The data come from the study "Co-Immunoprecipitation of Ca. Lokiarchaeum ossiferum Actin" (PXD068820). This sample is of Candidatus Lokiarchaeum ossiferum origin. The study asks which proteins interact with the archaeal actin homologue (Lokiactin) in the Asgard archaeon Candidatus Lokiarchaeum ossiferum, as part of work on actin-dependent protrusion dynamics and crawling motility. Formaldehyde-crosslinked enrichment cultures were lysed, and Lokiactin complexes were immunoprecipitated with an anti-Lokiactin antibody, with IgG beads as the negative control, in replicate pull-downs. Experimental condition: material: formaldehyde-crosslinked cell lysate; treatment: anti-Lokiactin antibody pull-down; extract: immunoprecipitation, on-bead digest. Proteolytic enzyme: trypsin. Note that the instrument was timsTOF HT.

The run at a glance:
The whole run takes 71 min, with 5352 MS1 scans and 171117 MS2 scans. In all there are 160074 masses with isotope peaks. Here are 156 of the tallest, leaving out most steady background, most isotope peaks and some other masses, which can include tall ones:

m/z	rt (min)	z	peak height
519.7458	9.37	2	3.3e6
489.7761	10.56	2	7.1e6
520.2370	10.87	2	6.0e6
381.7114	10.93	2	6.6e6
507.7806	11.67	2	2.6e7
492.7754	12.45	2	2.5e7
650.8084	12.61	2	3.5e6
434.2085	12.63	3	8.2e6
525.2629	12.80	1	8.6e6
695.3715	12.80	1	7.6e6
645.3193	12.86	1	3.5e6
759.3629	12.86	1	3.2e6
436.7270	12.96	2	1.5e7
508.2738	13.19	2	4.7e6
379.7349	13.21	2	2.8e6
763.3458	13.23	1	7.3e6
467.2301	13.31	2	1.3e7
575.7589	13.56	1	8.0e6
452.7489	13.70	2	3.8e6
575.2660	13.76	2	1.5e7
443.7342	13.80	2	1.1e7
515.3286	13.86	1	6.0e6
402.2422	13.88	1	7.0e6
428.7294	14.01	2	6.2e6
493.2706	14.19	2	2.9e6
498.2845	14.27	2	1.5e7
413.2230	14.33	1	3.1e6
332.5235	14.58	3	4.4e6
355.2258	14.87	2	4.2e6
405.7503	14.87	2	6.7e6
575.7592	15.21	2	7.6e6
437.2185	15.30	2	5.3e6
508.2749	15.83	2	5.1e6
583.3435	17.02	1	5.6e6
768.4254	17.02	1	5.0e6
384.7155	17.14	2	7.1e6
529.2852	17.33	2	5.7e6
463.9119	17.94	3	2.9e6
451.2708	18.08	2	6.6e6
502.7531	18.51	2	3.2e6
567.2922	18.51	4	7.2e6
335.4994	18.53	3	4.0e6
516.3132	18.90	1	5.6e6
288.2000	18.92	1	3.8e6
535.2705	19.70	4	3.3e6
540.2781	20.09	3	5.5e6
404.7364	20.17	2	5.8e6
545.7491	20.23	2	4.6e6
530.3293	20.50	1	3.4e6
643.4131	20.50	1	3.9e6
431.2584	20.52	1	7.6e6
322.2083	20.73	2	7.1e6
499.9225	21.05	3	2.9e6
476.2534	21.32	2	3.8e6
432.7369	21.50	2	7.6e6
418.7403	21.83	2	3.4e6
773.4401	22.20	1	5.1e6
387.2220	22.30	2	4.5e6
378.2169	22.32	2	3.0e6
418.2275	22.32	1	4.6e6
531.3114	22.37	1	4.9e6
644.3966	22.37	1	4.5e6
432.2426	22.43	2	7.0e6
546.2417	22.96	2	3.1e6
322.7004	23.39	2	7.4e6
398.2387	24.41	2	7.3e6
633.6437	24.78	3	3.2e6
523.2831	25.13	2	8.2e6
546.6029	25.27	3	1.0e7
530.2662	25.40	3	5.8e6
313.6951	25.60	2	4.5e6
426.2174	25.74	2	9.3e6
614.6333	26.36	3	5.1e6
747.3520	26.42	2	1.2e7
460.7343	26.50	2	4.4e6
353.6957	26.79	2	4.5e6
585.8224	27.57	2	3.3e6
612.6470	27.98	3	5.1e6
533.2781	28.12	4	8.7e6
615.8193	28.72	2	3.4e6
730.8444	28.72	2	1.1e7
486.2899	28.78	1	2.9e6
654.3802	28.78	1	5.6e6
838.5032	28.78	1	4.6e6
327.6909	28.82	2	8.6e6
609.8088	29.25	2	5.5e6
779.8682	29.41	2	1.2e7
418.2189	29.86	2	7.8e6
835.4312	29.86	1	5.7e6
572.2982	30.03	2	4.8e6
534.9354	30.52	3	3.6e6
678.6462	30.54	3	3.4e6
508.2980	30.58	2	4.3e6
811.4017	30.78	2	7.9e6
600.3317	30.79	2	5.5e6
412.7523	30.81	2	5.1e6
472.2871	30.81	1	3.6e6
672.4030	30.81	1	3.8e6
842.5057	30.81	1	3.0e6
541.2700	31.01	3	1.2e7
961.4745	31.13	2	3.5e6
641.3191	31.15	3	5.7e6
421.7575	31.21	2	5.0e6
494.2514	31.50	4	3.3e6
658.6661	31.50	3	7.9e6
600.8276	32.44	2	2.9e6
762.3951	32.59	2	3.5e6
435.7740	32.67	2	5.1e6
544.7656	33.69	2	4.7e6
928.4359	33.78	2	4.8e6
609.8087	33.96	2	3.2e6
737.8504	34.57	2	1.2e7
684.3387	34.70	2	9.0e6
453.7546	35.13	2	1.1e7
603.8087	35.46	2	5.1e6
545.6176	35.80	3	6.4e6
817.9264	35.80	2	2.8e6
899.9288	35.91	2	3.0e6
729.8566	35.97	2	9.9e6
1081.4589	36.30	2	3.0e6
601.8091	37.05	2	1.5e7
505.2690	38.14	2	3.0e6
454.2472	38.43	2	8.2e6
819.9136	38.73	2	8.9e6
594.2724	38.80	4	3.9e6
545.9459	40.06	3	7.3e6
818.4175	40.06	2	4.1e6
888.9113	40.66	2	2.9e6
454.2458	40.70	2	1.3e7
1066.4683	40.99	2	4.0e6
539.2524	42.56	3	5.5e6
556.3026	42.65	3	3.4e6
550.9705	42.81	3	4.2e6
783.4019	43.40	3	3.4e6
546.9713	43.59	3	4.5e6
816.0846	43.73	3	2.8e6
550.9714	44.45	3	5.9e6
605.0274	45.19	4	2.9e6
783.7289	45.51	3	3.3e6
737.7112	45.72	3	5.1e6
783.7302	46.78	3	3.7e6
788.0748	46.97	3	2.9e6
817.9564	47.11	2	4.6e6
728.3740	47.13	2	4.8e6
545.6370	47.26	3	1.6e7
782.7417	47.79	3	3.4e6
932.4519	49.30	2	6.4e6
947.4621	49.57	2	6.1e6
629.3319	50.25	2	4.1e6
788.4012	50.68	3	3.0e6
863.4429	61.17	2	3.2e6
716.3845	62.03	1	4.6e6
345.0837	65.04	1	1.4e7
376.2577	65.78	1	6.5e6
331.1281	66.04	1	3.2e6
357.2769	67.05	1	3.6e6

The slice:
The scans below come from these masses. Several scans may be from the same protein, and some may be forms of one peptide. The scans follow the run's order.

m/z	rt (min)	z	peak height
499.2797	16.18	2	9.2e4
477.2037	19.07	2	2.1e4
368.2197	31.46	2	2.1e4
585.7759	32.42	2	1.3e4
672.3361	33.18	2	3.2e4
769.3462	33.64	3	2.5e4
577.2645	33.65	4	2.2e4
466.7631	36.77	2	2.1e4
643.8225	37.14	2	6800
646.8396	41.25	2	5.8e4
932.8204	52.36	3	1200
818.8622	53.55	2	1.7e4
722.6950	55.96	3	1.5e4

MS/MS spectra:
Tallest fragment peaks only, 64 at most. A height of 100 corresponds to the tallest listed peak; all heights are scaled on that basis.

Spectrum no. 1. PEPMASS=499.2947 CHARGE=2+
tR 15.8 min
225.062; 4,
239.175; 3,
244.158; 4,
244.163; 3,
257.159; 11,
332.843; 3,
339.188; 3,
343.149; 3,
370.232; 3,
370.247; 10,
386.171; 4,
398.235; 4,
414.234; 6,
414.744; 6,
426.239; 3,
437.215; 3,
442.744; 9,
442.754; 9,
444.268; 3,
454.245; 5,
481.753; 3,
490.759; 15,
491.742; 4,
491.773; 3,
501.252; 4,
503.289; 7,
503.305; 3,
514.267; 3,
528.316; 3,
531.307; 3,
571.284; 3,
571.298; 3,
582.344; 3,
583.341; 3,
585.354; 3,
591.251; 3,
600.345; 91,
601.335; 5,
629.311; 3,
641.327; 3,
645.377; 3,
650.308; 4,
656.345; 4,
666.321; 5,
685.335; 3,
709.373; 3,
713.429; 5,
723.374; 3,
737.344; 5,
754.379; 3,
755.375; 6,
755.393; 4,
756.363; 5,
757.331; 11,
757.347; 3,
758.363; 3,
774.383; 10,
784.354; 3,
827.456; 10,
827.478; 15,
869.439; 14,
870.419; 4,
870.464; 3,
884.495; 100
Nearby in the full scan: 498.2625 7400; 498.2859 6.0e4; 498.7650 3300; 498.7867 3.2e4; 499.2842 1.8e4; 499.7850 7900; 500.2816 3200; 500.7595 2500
Assignment: IGGGIPNNKK
Reliability: firm
Protein: 4Fe-4S ferredoxin-type domain-containing protein (NEF87_001208, A0ABY6HN34)
Labelled peaks:
| m/z | ion |
|---|---|
| 370.25 | a5 |
| 398.24 | b5 |
| 414.23 | y8²⁺ |
| 426.24 | b9²⁺ |
| 442.75 | y9²⁺ |
| 503.29 | y4 |
| 600.35 | y5 |
| 713.43 | y6 |
| 723.37 | b8 |
| 827.48 | y8 |
| 884.50 | y9 |

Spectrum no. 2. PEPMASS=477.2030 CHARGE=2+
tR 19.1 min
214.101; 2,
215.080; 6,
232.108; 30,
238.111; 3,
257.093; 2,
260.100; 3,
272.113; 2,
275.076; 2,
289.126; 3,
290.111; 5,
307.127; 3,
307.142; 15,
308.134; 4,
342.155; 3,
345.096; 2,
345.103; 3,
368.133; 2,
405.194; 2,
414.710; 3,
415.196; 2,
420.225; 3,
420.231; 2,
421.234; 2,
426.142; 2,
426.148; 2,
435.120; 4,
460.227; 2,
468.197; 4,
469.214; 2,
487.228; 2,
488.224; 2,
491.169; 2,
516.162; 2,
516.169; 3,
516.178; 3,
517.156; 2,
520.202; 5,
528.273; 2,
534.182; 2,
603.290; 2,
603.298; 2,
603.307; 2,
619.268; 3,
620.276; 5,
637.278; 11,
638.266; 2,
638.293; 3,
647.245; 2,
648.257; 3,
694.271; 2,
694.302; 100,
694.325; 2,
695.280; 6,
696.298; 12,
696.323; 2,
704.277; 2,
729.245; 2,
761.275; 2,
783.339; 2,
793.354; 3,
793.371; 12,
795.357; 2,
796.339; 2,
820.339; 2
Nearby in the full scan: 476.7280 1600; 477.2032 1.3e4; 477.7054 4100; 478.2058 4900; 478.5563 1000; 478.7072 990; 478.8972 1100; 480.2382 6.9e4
Assignment: C(cam)VGC(cam)GLC(cam)K
Reliability: firm
Protein: 4Fe-4S ferredoxin-type domain-containing protein (NEF87_001208, A0ABY6HN34)
Labelled peaks:
| m/z | ion |
|---|---|
| 232.11 | a2 |
| 307.14 | y2 |
| 420.23 | y3 |
| 460.23 | y4-NH3 |
| 468.20 | precursor-H2O²⁺ |
| 516.17 | b5-H2O |
| 534.18 | b5 |
| 637.28 | y5 |
| 694.30 | y6 |
| 793.37 | y7 |

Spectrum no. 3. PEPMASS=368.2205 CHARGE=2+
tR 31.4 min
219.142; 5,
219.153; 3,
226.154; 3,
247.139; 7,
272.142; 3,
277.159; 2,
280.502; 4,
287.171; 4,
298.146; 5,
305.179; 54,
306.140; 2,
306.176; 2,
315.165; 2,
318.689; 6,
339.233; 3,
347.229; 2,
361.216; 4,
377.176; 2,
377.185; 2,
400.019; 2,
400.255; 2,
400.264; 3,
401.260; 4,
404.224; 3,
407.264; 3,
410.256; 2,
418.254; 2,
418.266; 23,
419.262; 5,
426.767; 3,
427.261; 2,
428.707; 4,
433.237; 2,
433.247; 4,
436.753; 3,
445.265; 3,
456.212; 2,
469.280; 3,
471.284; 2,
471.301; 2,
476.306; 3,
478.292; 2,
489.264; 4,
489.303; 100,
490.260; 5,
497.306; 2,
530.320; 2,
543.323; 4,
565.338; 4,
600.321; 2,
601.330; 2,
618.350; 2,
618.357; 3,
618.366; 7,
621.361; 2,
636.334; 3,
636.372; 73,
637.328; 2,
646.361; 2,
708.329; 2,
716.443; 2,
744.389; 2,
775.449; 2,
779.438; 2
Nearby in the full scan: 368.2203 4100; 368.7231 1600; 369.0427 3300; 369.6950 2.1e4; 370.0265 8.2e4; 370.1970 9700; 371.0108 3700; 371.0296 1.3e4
Assignment: VFALTGK
Reliability: firm
Protein: 4Fe-4S ferredoxin-type domain-containing protein (NEF87_001208, A0ABY6HN34)
Labelled peaks:
| m/z | ion |
|---|---|
| 287.17 | y3-H2O |
| 305.18 | y3 |
| 318.69 | y6²⁺ |
| 400.26 | y4-H2O |
| 418.27 | y4 |
| 433.25 | int. FALT |
| 489.30 | y5 |
| 618.36 | y6-H2O |
| 636.37 | y6 |

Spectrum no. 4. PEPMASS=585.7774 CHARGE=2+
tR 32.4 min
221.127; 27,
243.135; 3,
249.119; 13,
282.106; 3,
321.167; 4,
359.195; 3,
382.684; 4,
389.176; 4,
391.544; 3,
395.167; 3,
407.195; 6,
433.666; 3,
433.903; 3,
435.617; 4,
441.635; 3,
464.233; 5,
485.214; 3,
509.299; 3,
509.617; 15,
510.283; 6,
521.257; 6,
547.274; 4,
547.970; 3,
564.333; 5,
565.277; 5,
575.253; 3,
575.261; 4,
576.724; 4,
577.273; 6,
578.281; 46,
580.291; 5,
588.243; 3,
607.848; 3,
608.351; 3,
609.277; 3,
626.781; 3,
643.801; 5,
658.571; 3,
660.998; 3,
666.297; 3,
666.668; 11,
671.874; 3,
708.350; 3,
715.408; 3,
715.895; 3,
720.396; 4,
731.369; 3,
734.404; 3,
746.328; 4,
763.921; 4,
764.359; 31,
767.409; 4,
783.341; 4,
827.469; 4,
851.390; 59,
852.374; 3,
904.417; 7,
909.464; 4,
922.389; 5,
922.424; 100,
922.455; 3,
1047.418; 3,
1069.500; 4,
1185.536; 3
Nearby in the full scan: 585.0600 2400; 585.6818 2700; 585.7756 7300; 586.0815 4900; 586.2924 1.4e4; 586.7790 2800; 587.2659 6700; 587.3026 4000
Assignment: TFASWGTEGSK
Reliability: firm
Protein: 4Fe-4S ferredoxin-type domain-containing protein (NEF87_001208, A0ABY6HN34)
Labelled peaks:
| m/z | ion |
|---|---|
| 221.13 | a2 |
| 249.12 | b2 |
| 382.68 | y7²⁺ |
| 389.18 | b4-H2O |
| 407.20 | b4 |
| 521.26 | y5 |
| 575.26 | b5-H2O |
| 578.28 | y6 |
| 764.36 | y7 |
| 851.39 | y8 |
| 904.42 | y9-H2O |
| 922.42 | y9 |
| 1069.50 | y10 |

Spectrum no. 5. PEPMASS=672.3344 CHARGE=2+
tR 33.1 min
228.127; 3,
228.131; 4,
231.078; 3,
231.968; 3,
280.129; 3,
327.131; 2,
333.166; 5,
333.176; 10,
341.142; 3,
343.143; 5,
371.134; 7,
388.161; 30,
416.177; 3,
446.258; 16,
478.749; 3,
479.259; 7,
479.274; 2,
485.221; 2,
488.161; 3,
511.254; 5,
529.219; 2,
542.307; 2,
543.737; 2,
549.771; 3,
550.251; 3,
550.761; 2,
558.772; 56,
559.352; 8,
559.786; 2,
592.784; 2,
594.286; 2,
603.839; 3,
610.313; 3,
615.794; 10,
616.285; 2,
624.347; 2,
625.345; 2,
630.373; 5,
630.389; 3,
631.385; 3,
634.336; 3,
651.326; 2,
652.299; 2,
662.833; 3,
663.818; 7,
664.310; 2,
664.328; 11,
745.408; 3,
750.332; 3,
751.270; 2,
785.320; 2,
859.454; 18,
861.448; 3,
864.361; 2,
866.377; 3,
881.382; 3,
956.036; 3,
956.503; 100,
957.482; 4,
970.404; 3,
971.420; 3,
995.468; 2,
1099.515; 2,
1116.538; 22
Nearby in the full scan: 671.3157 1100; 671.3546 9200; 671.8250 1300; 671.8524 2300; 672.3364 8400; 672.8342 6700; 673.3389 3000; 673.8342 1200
Assignment: LNC(cam)PNDAILGEK
Reliability: firm
Protein: 4Fe-4S ferredoxin-type domain-containing protein (NEF87_001208, A0ABY6HN34)
Labelled peaks:
| m/z | ion |
|---|---|
| 228.13 | b2 |
| 327.13 | int. PND |
| 333.18 | y3 |
| 371.13 | b3-NH3 |
| 388.16 | b3 |
| 446.26 | y4 |
| 478.75 | y9²⁺ |
| 485.22 | b4 |
| 511.25 | int. PNDAI |
| 549.77 | y10-H2O²⁺ |
| 550.25 | y10-NH3²⁺ |
| 558.77 | y10²⁺ |
| 559.35 | y5 |
| 615.79 | y11²⁺ |
| 630.39 | y6 |
| 663.82 | precursor-NH3²⁺ |
| 745.41 | y7 |
| 785.32 | b7 |
| 859.45 | y8 |
| 881.38 | b8-NH3 |
| 956.50 | y9 |
| 1099.52 | y10-NH3 |
| 1116.54 | y10 |

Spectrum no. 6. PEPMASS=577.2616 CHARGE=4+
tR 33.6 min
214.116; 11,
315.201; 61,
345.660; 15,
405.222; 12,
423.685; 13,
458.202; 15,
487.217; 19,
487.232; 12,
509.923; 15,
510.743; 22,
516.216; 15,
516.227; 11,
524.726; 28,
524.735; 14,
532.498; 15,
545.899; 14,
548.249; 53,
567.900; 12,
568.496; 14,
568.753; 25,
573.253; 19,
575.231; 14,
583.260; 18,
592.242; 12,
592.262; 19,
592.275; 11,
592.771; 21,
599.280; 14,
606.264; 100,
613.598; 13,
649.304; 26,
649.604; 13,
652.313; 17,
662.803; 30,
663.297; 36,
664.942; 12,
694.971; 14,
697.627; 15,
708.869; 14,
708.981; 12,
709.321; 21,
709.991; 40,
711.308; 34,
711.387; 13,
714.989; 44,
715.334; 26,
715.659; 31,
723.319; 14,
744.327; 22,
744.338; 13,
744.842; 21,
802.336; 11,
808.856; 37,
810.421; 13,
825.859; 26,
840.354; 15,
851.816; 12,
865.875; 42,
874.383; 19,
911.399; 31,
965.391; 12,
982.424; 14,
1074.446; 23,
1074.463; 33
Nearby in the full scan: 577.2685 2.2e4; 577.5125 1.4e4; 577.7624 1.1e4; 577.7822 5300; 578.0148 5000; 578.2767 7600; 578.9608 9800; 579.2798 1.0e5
Assignment: YFRDEYEAHLYENTC(cam)PAK
Reliability: firm
Protein: 4Fe-4S ferredoxin-type domain-containing protein (NEF87_001208, A0ABY6HN34)
Labelled peaks:
| m/z | ion |
|---|---|
| 315.20 | y3 |
| 345.66 | y6²⁺ |
| 458.20 | y4-NH3 |
| 548.25 | int. FRDE |
| 606.26 | b9²⁺ |
| 652.31 | y11²⁺ |
| 662.80 | b10²⁺ |
| 711.31 | b5 |
| 714.99 | y17³⁺ |
| 744.34 | b11²⁺ |
| 744.84 | b11²⁺ isotope |
| 802.34 | y7-NH3 |
| 808.86 | b12²⁺ |
| 865.88 | b13²⁺ |
| 874.38 | b6 |
| 911.40 | y15-H2O²⁺ |
| 965.39 | y8-NH3 |
| 982.42 | y8 |
| 1074.45 | b8 |

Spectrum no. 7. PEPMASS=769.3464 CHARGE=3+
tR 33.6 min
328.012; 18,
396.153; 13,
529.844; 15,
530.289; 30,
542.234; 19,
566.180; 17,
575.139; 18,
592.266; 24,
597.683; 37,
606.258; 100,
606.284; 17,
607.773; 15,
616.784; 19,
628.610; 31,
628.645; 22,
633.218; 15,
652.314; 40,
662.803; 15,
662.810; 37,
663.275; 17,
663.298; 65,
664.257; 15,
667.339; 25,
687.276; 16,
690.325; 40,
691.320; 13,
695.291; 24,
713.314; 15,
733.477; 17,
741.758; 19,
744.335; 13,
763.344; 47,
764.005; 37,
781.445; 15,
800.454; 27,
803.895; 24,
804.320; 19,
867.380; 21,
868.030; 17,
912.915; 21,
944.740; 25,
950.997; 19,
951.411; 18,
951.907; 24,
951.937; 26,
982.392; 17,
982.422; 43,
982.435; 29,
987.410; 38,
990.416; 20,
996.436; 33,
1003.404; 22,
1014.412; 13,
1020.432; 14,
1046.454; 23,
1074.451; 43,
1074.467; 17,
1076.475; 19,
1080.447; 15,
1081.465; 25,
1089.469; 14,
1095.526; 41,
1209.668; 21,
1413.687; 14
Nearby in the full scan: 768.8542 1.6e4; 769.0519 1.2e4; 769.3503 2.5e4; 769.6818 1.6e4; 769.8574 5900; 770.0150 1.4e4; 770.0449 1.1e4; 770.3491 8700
Same neutral mass as scan 6, at another charge and at about the same time. The peaks in common include that scan's b8, b9²⁺, b10²⁺, b11²⁺, y8 and y11²⁺.
Assignment: YFRDEYEAHLYENTC(cam)PAK
Reliability: good
Protein: 4Fe-4S ferredoxin-type domain-containing protein (NEF87_001208, A0ABY6HN34)
Labelled peaks:
| m/z | ion |
|---|---|
| 606.26 | b9²⁺ |
| 607.77 | y10-H2O²⁺ |
| 616.78 | y10²⁺ |
| 652.31 | y11²⁺ |
| 662.80 | b10²⁺ |
| 690.33 | y6 |
| 744.34 | b11²⁺ |
| 763.34 | precursor-H2O³⁺ |
| 982.44 | y8 |
| 987.41 | b15-H2O²⁺ |
| 1003.40 | b7 |
| 1046.45 | a8 |
| 1074.45 | b8 |
| 1080.45 | b17²⁺ |
| 1095.53 | y9 |

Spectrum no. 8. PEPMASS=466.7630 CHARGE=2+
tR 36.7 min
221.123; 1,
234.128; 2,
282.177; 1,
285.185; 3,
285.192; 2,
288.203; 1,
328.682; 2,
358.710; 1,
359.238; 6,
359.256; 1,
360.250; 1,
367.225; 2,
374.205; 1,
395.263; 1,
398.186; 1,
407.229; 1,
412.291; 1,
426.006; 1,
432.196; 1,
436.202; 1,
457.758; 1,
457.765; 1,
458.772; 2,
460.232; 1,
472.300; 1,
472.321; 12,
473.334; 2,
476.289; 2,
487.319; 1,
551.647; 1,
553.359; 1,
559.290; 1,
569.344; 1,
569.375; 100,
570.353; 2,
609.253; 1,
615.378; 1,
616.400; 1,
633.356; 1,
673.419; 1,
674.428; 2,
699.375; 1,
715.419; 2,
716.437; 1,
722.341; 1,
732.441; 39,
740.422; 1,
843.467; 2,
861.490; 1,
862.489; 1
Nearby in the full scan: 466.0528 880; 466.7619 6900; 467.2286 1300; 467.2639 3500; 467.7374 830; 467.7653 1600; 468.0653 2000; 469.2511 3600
Assignment: AEYPLAIR
Reliability: firm
Protein: 4Fe-4S ferredoxin-type domain-containing protein (NEF87_001208, A0ABY6HN34)
Labelled peaks:
| m/z | ion |
|---|---|
| 285.19 | y5²⁺ |
| 288.20 | y2 |
| 359.24 | y3 |
| 374.21 | int. YPL |
| 395.26 | int. PLAI |
| 457.76 | precursor-H2O²⁺ |
| 472.32 | y4 |
| 569.38 | y5 |
| 715.42 | y6-NH3 |
| 732.44 | y6 |
| 843.47 | y7-H2O |
| 861.49 | y7 |
| 862.49 | y7 isotope |

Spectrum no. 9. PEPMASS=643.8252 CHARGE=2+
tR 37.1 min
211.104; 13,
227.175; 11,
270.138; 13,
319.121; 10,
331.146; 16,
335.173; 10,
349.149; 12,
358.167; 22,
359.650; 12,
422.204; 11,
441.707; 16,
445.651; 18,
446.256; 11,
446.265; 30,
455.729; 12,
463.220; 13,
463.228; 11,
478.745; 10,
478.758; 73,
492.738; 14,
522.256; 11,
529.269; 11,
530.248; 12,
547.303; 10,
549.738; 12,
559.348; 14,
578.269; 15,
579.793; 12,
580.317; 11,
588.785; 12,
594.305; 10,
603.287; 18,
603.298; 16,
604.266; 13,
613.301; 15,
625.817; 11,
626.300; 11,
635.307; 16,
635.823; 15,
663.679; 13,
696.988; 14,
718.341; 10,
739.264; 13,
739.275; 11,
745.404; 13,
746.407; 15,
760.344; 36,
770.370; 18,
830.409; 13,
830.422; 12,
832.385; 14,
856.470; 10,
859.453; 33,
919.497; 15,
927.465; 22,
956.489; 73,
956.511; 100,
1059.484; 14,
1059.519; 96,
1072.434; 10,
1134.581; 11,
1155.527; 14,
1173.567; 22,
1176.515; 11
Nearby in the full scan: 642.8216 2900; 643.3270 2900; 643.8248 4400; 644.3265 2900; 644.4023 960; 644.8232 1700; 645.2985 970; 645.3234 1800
Relative to scan 5, the neutral mass is about 57.02 Da lighter. The peaks in common include scan 5's y4, y5, y7, y8, y9 and y9²⁺. Moved by the same mass: scan 5's b3 to 331.15, y10 to 1059.52.
Assignment: LNCPNDAILGEK
Reliability: firm
Protein: 4Fe-4S ferredoxin-type domain-containing protein (NEF87_001208, A0ABY6HN34)
Labelled peaks:
| m/z | ion |
|---|---|
| 211.10 | b2-NH3 |
| 331.15 | b3 |
| 446.27 | y4 |
| 478.76 | y9²⁺ |
| 559.35 | y5 |
| 578.27 | y11-H2O²⁺ |
| 635.31 | precursor-NH3²⁺ |
| 745.40 | y7 |
| 859.45 | y8 |
| 956.51 | y9 |
| 1059.52 | y10 |
| 1155.53 | y11-H2O |
| 1173.57 | y11 |

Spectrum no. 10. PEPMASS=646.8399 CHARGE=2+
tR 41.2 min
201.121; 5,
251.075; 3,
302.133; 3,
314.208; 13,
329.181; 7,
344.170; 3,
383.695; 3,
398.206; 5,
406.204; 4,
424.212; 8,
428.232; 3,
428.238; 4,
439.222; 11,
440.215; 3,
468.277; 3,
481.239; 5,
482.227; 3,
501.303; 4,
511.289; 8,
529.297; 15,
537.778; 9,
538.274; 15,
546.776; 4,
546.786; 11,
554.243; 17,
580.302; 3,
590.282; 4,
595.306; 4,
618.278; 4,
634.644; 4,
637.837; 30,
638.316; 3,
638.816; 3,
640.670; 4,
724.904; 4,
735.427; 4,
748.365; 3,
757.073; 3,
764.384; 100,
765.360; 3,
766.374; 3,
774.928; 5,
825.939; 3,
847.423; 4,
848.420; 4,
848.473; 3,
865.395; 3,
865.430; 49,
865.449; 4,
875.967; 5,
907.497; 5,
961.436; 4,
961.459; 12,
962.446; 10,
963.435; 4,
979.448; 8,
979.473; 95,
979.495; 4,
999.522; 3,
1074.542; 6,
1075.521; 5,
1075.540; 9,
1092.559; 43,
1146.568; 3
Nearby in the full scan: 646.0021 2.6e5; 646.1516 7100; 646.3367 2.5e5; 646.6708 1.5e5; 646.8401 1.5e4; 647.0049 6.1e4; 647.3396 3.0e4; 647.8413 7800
Assignment: SLINTPIDYEK
Reliability: firm
Protein: 4Fe-4S ferredoxin-type domain-containing protein (NEF87_001208, A0ABY6HN34)
Labelled peaks:
| m/z | ion |
|---|---|
| 201.12 | b2 |
| 314.21 | b3 |
| 329.18 | int. INT |
| 424.21 | y7-H2O²⁺ |
| 439.22 | y3 |
| 481.24 | y8-H2O²⁺ |
| 501.30 | a5 |
| 511.29 | b5-H2O |
| 529.30 | b5 |
| 537.78 | y9-H2O²⁺ |
| 538.27 | y9-NH3²⁺ |
| 546.79 | y9²⁺ |
| 554.24 | y4 |
| 618.28 | int. PIDYE |
| 637.84 | precursor-H2O²⁺ |
| 764.38 | y6 |
| 847.42 | y7-H2O |
| 865.43 | y7 |
| 961.46 | y8-H2O |
| 962.45 | y8-NH3 |
| 979.47 | y8 |
| 999.52 | b9-H2O |
| 1074.54 | y9-H2O |
| 1075.54 | y9-NH3 |
| 1092.56 | y9 |
| 1146.57 | b10 |

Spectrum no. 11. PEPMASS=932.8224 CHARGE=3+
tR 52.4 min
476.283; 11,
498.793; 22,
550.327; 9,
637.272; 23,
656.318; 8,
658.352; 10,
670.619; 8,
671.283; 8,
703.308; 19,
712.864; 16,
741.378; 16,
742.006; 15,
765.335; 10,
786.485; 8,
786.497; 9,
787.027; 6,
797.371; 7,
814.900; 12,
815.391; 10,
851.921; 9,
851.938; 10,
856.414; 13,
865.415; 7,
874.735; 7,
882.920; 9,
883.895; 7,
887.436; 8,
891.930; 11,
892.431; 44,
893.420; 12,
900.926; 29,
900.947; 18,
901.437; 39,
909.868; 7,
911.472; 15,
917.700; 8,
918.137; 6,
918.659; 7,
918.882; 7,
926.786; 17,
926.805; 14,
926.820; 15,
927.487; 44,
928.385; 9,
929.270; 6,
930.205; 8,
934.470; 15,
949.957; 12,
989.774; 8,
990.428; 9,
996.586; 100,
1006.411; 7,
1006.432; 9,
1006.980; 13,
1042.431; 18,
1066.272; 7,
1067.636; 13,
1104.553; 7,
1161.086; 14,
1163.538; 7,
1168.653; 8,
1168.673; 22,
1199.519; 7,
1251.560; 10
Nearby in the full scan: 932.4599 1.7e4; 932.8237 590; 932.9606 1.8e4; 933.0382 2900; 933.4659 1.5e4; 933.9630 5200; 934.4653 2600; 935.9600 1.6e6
Assignment: LSHVIQDTSLC(cam)GLGM(ox)TAPNPVLSTLR
Reliability: good
Protein: 4Fe-4S ferredoxin-type domain-containing protein (NEF87_001208, A0ABY6HN34)
Labelled peaks:
| m/z | ion |
|---|---|
| 476.28 | y4 |
| 498.79 | y9²⁺ |
| 550.33 | b5 |
| 656.32 | b12²⁺ |
| 658.35 | y12²⁺ |
| 712.86 | b13²⁺ |
| 741.38 | b14²⁺ |
| 814.90 | b15²⁺ |
| 851.94 | y16²⁺ |
| 856.41 | b16-H2O²⁺ |
| 865.42 | b16²⁺ |
| 891.93 | b17-H2O²⁺ |
| 892.43 | b17-NH3²⁺ |
| 900.93 | b17²⁺ |
| 926.82 | precursor-H2O³⁺ |
| 996.59 | y9 |
| 1067.64 | y10 |
| 1104.55 | b21²⁺ |
| 1161.09 | b22²⁺ |
| 1168.67 | y11 |

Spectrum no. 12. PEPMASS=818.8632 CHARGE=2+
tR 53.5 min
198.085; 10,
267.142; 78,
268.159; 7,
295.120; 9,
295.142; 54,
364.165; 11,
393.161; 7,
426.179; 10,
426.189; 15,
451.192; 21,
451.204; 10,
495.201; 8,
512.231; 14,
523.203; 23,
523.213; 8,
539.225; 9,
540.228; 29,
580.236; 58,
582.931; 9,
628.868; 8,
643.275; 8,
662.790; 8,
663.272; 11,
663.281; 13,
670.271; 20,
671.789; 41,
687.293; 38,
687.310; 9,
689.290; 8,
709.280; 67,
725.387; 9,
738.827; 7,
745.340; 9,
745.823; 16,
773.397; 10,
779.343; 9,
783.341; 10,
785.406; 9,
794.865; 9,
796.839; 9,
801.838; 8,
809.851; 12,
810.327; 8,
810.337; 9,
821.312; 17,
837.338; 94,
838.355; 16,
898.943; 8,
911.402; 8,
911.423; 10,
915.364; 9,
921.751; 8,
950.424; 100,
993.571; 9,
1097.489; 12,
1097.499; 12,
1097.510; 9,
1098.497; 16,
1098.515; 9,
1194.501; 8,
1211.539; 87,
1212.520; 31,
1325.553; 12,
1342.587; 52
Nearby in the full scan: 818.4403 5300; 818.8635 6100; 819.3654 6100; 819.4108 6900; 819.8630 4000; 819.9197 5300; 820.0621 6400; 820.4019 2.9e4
Assignment: FFMNFIQEESC(cam)GK
Reliability: firm
Protein: 4Fe-4S ferredoxin-type domain-containing protein (NEF87_001208, A0ABY6HN34)
Labelled peaks:
| m/z | ion |
|---|---|
| 295.14 | b2 |
| 364.17 | y3 |
| 393.16 | int. FMN |
| 426.19 | b3 |
| 451.19 | y4 |
| 512.23 | a4 |
| 523.20 | b4-NH3 |
| 540.23 | b4 |
| 580.24 | y5 |
| 662.79 | y11-H2O²⁺ |
| 663.28 | y11-NH3²⁺ |
| 670.27 | b5-NH3 |
| 671.79 | y11²⁺ |
| 687.29 | b5 |
| 709.28 | y6 |
| 783.34 | b6-NH3 |
| 809.85 | precursor-H2O²⁺ |
| 810.34 | precursor-NH3²⁺ |
| 837.34 | y7 |
| 911.40 | b7-NH3 |
| 950.42 | y8 |
| 1097.49 | y9 |
| 1098.50 | y9 isotope |
| 1194.50 | y10-NH3 |
| 1211.54 | y10 |
| 1325.55 | y11-NH3 |
| 1342.59 | y11 |

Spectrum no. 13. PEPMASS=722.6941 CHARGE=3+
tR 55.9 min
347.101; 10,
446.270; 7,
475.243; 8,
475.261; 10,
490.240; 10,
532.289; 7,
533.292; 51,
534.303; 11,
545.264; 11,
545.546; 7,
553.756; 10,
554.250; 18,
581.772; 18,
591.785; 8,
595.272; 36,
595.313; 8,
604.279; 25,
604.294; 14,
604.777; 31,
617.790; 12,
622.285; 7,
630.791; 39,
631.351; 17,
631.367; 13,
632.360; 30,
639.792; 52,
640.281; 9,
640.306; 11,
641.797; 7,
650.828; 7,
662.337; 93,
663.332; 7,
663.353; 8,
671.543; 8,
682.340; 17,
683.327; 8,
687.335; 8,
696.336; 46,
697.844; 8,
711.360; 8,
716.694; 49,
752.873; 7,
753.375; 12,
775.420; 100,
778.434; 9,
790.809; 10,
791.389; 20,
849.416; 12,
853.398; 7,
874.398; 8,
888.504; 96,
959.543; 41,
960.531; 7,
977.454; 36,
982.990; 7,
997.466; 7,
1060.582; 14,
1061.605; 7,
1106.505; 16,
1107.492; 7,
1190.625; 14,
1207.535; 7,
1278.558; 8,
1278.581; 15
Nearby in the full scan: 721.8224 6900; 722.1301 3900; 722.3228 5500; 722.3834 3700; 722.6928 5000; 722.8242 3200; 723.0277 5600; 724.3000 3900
Assignment: KGAGAFVC(cam)GEETALIESIEGK
Reliability: firm
Protein: 4Fe-4S ferredoxin-type domain-containing protein (NEF87_001208, A0ABY6HN34)
Labelled peaks:
| m/z | ion |
|---|---|
| 347.10 | int. C(cam)GE |
| 532.29 | b6 |
| 533.29 | y5 |
| 553.76 | b11²⁺ |
| 595.27 | b12-H2O²⁺ |
| 595.31 | y11²⁺ |
| 604.28 | b12²⁺ |
| 604.78 | b12²⁺ isotope |
| 630.79 | b13-H2O²⁺ |
| 631.35 | b7 |
| 639.79 | b13²⁺ |
| 650.83 | y12-H2O²⁺ |
| 662.34 | y6 |
| 687.34 | b14-H2O²⁺ |
| 696.34 | b14²⁺ |
| 716.69 | precursor-H2O³⁺ |
| 752.87 | b15²⁺ |
| 753.38 | b15²⁺ isotope |
| 775.42 | y7 |
| 791.39 | b8 |
| 888.50 | y8 |
| 959.54 | y9 |
| 977.45 | b10 |
| 1060.58 | y10 |
| 1106.51 | b11 |
| 1207.54 | b12 |
| 1278.58 | b13 |

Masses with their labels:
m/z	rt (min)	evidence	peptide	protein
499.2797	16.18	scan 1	IGGGIPNNKK	4Fe-4S ferredoxin-type domain-containing protein (A0ABY6HN34)
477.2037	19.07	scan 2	C(cam)VGC(cam)GLC(cam)K	4Fe-4S ferredoxin-type domain-containing protein (A0ABY6HN34)
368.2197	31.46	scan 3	VFALTGK	4Fe-4S ferredoxin-type domain-containing protein (A0ABY6HN34)
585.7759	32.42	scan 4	TFASWGTEGSK	4Fe-4S ferredoxin-type domain-containing protein (A0ABY6HN34)
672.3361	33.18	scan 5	LNC(cam)PNDAILGEK	4Fe-4S ferredoxin-type domain-containing protein (A0ABY6HN34)
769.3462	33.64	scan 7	YFRDEYEAHLYENTC(cam)PAK	4Fe-4S ferredoxin-type domain-containing protein (A0ABY6HN34)
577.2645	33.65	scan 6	YFRDEYEAHLYENTC(cam)PAK	4Fe-4S ferredoxin-type domain-containing protein (A0ABY6HN34)
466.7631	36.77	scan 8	AEYPLAIR	4Fe-4S ferredoxin-type domain-containing protein (A0ABY6HN34)
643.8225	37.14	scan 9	LNCPNDAILGEK	4Fe-4S ferredoxin-type domain-containing protein (A0ABY6HN34)
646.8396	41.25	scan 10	SLINTPIDYEK	4Fe-4S ferredoxin-type domain-containing protein (A0ABY6HN34)
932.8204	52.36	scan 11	LSHVIQDTSLC(cam)GLGM(ox)TAPNPVLSTLR	4Fe-4S ferredoxin-type domain-containing protein (A0ABY6HN34)
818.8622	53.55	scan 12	FFMNFIQEESC(cam)GK	4Fe-4S ferredoxin-type domain-containing protein (A0ABY6HN34)
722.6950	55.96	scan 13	KGAGAFVC(cam)GEETALIESIEGK	4Fe-4S ferredoxin-type domain-containing protein (A0ABY6HN34)

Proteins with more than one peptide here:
- Scans 1, 2, 3, 4, 5, 6, 7, 8, 9, 10, 11, 12 and 13: 11 peptides of 4Fe-4S ferredoxin-type domain-containing protein (NEF87_001208, A0ABY6HN34). These scans cover residues 277-284, 316-336, 378-388, 392-398, 419-428, 445-455, 483-495, 536-579 and 594-613 of its 642 residues.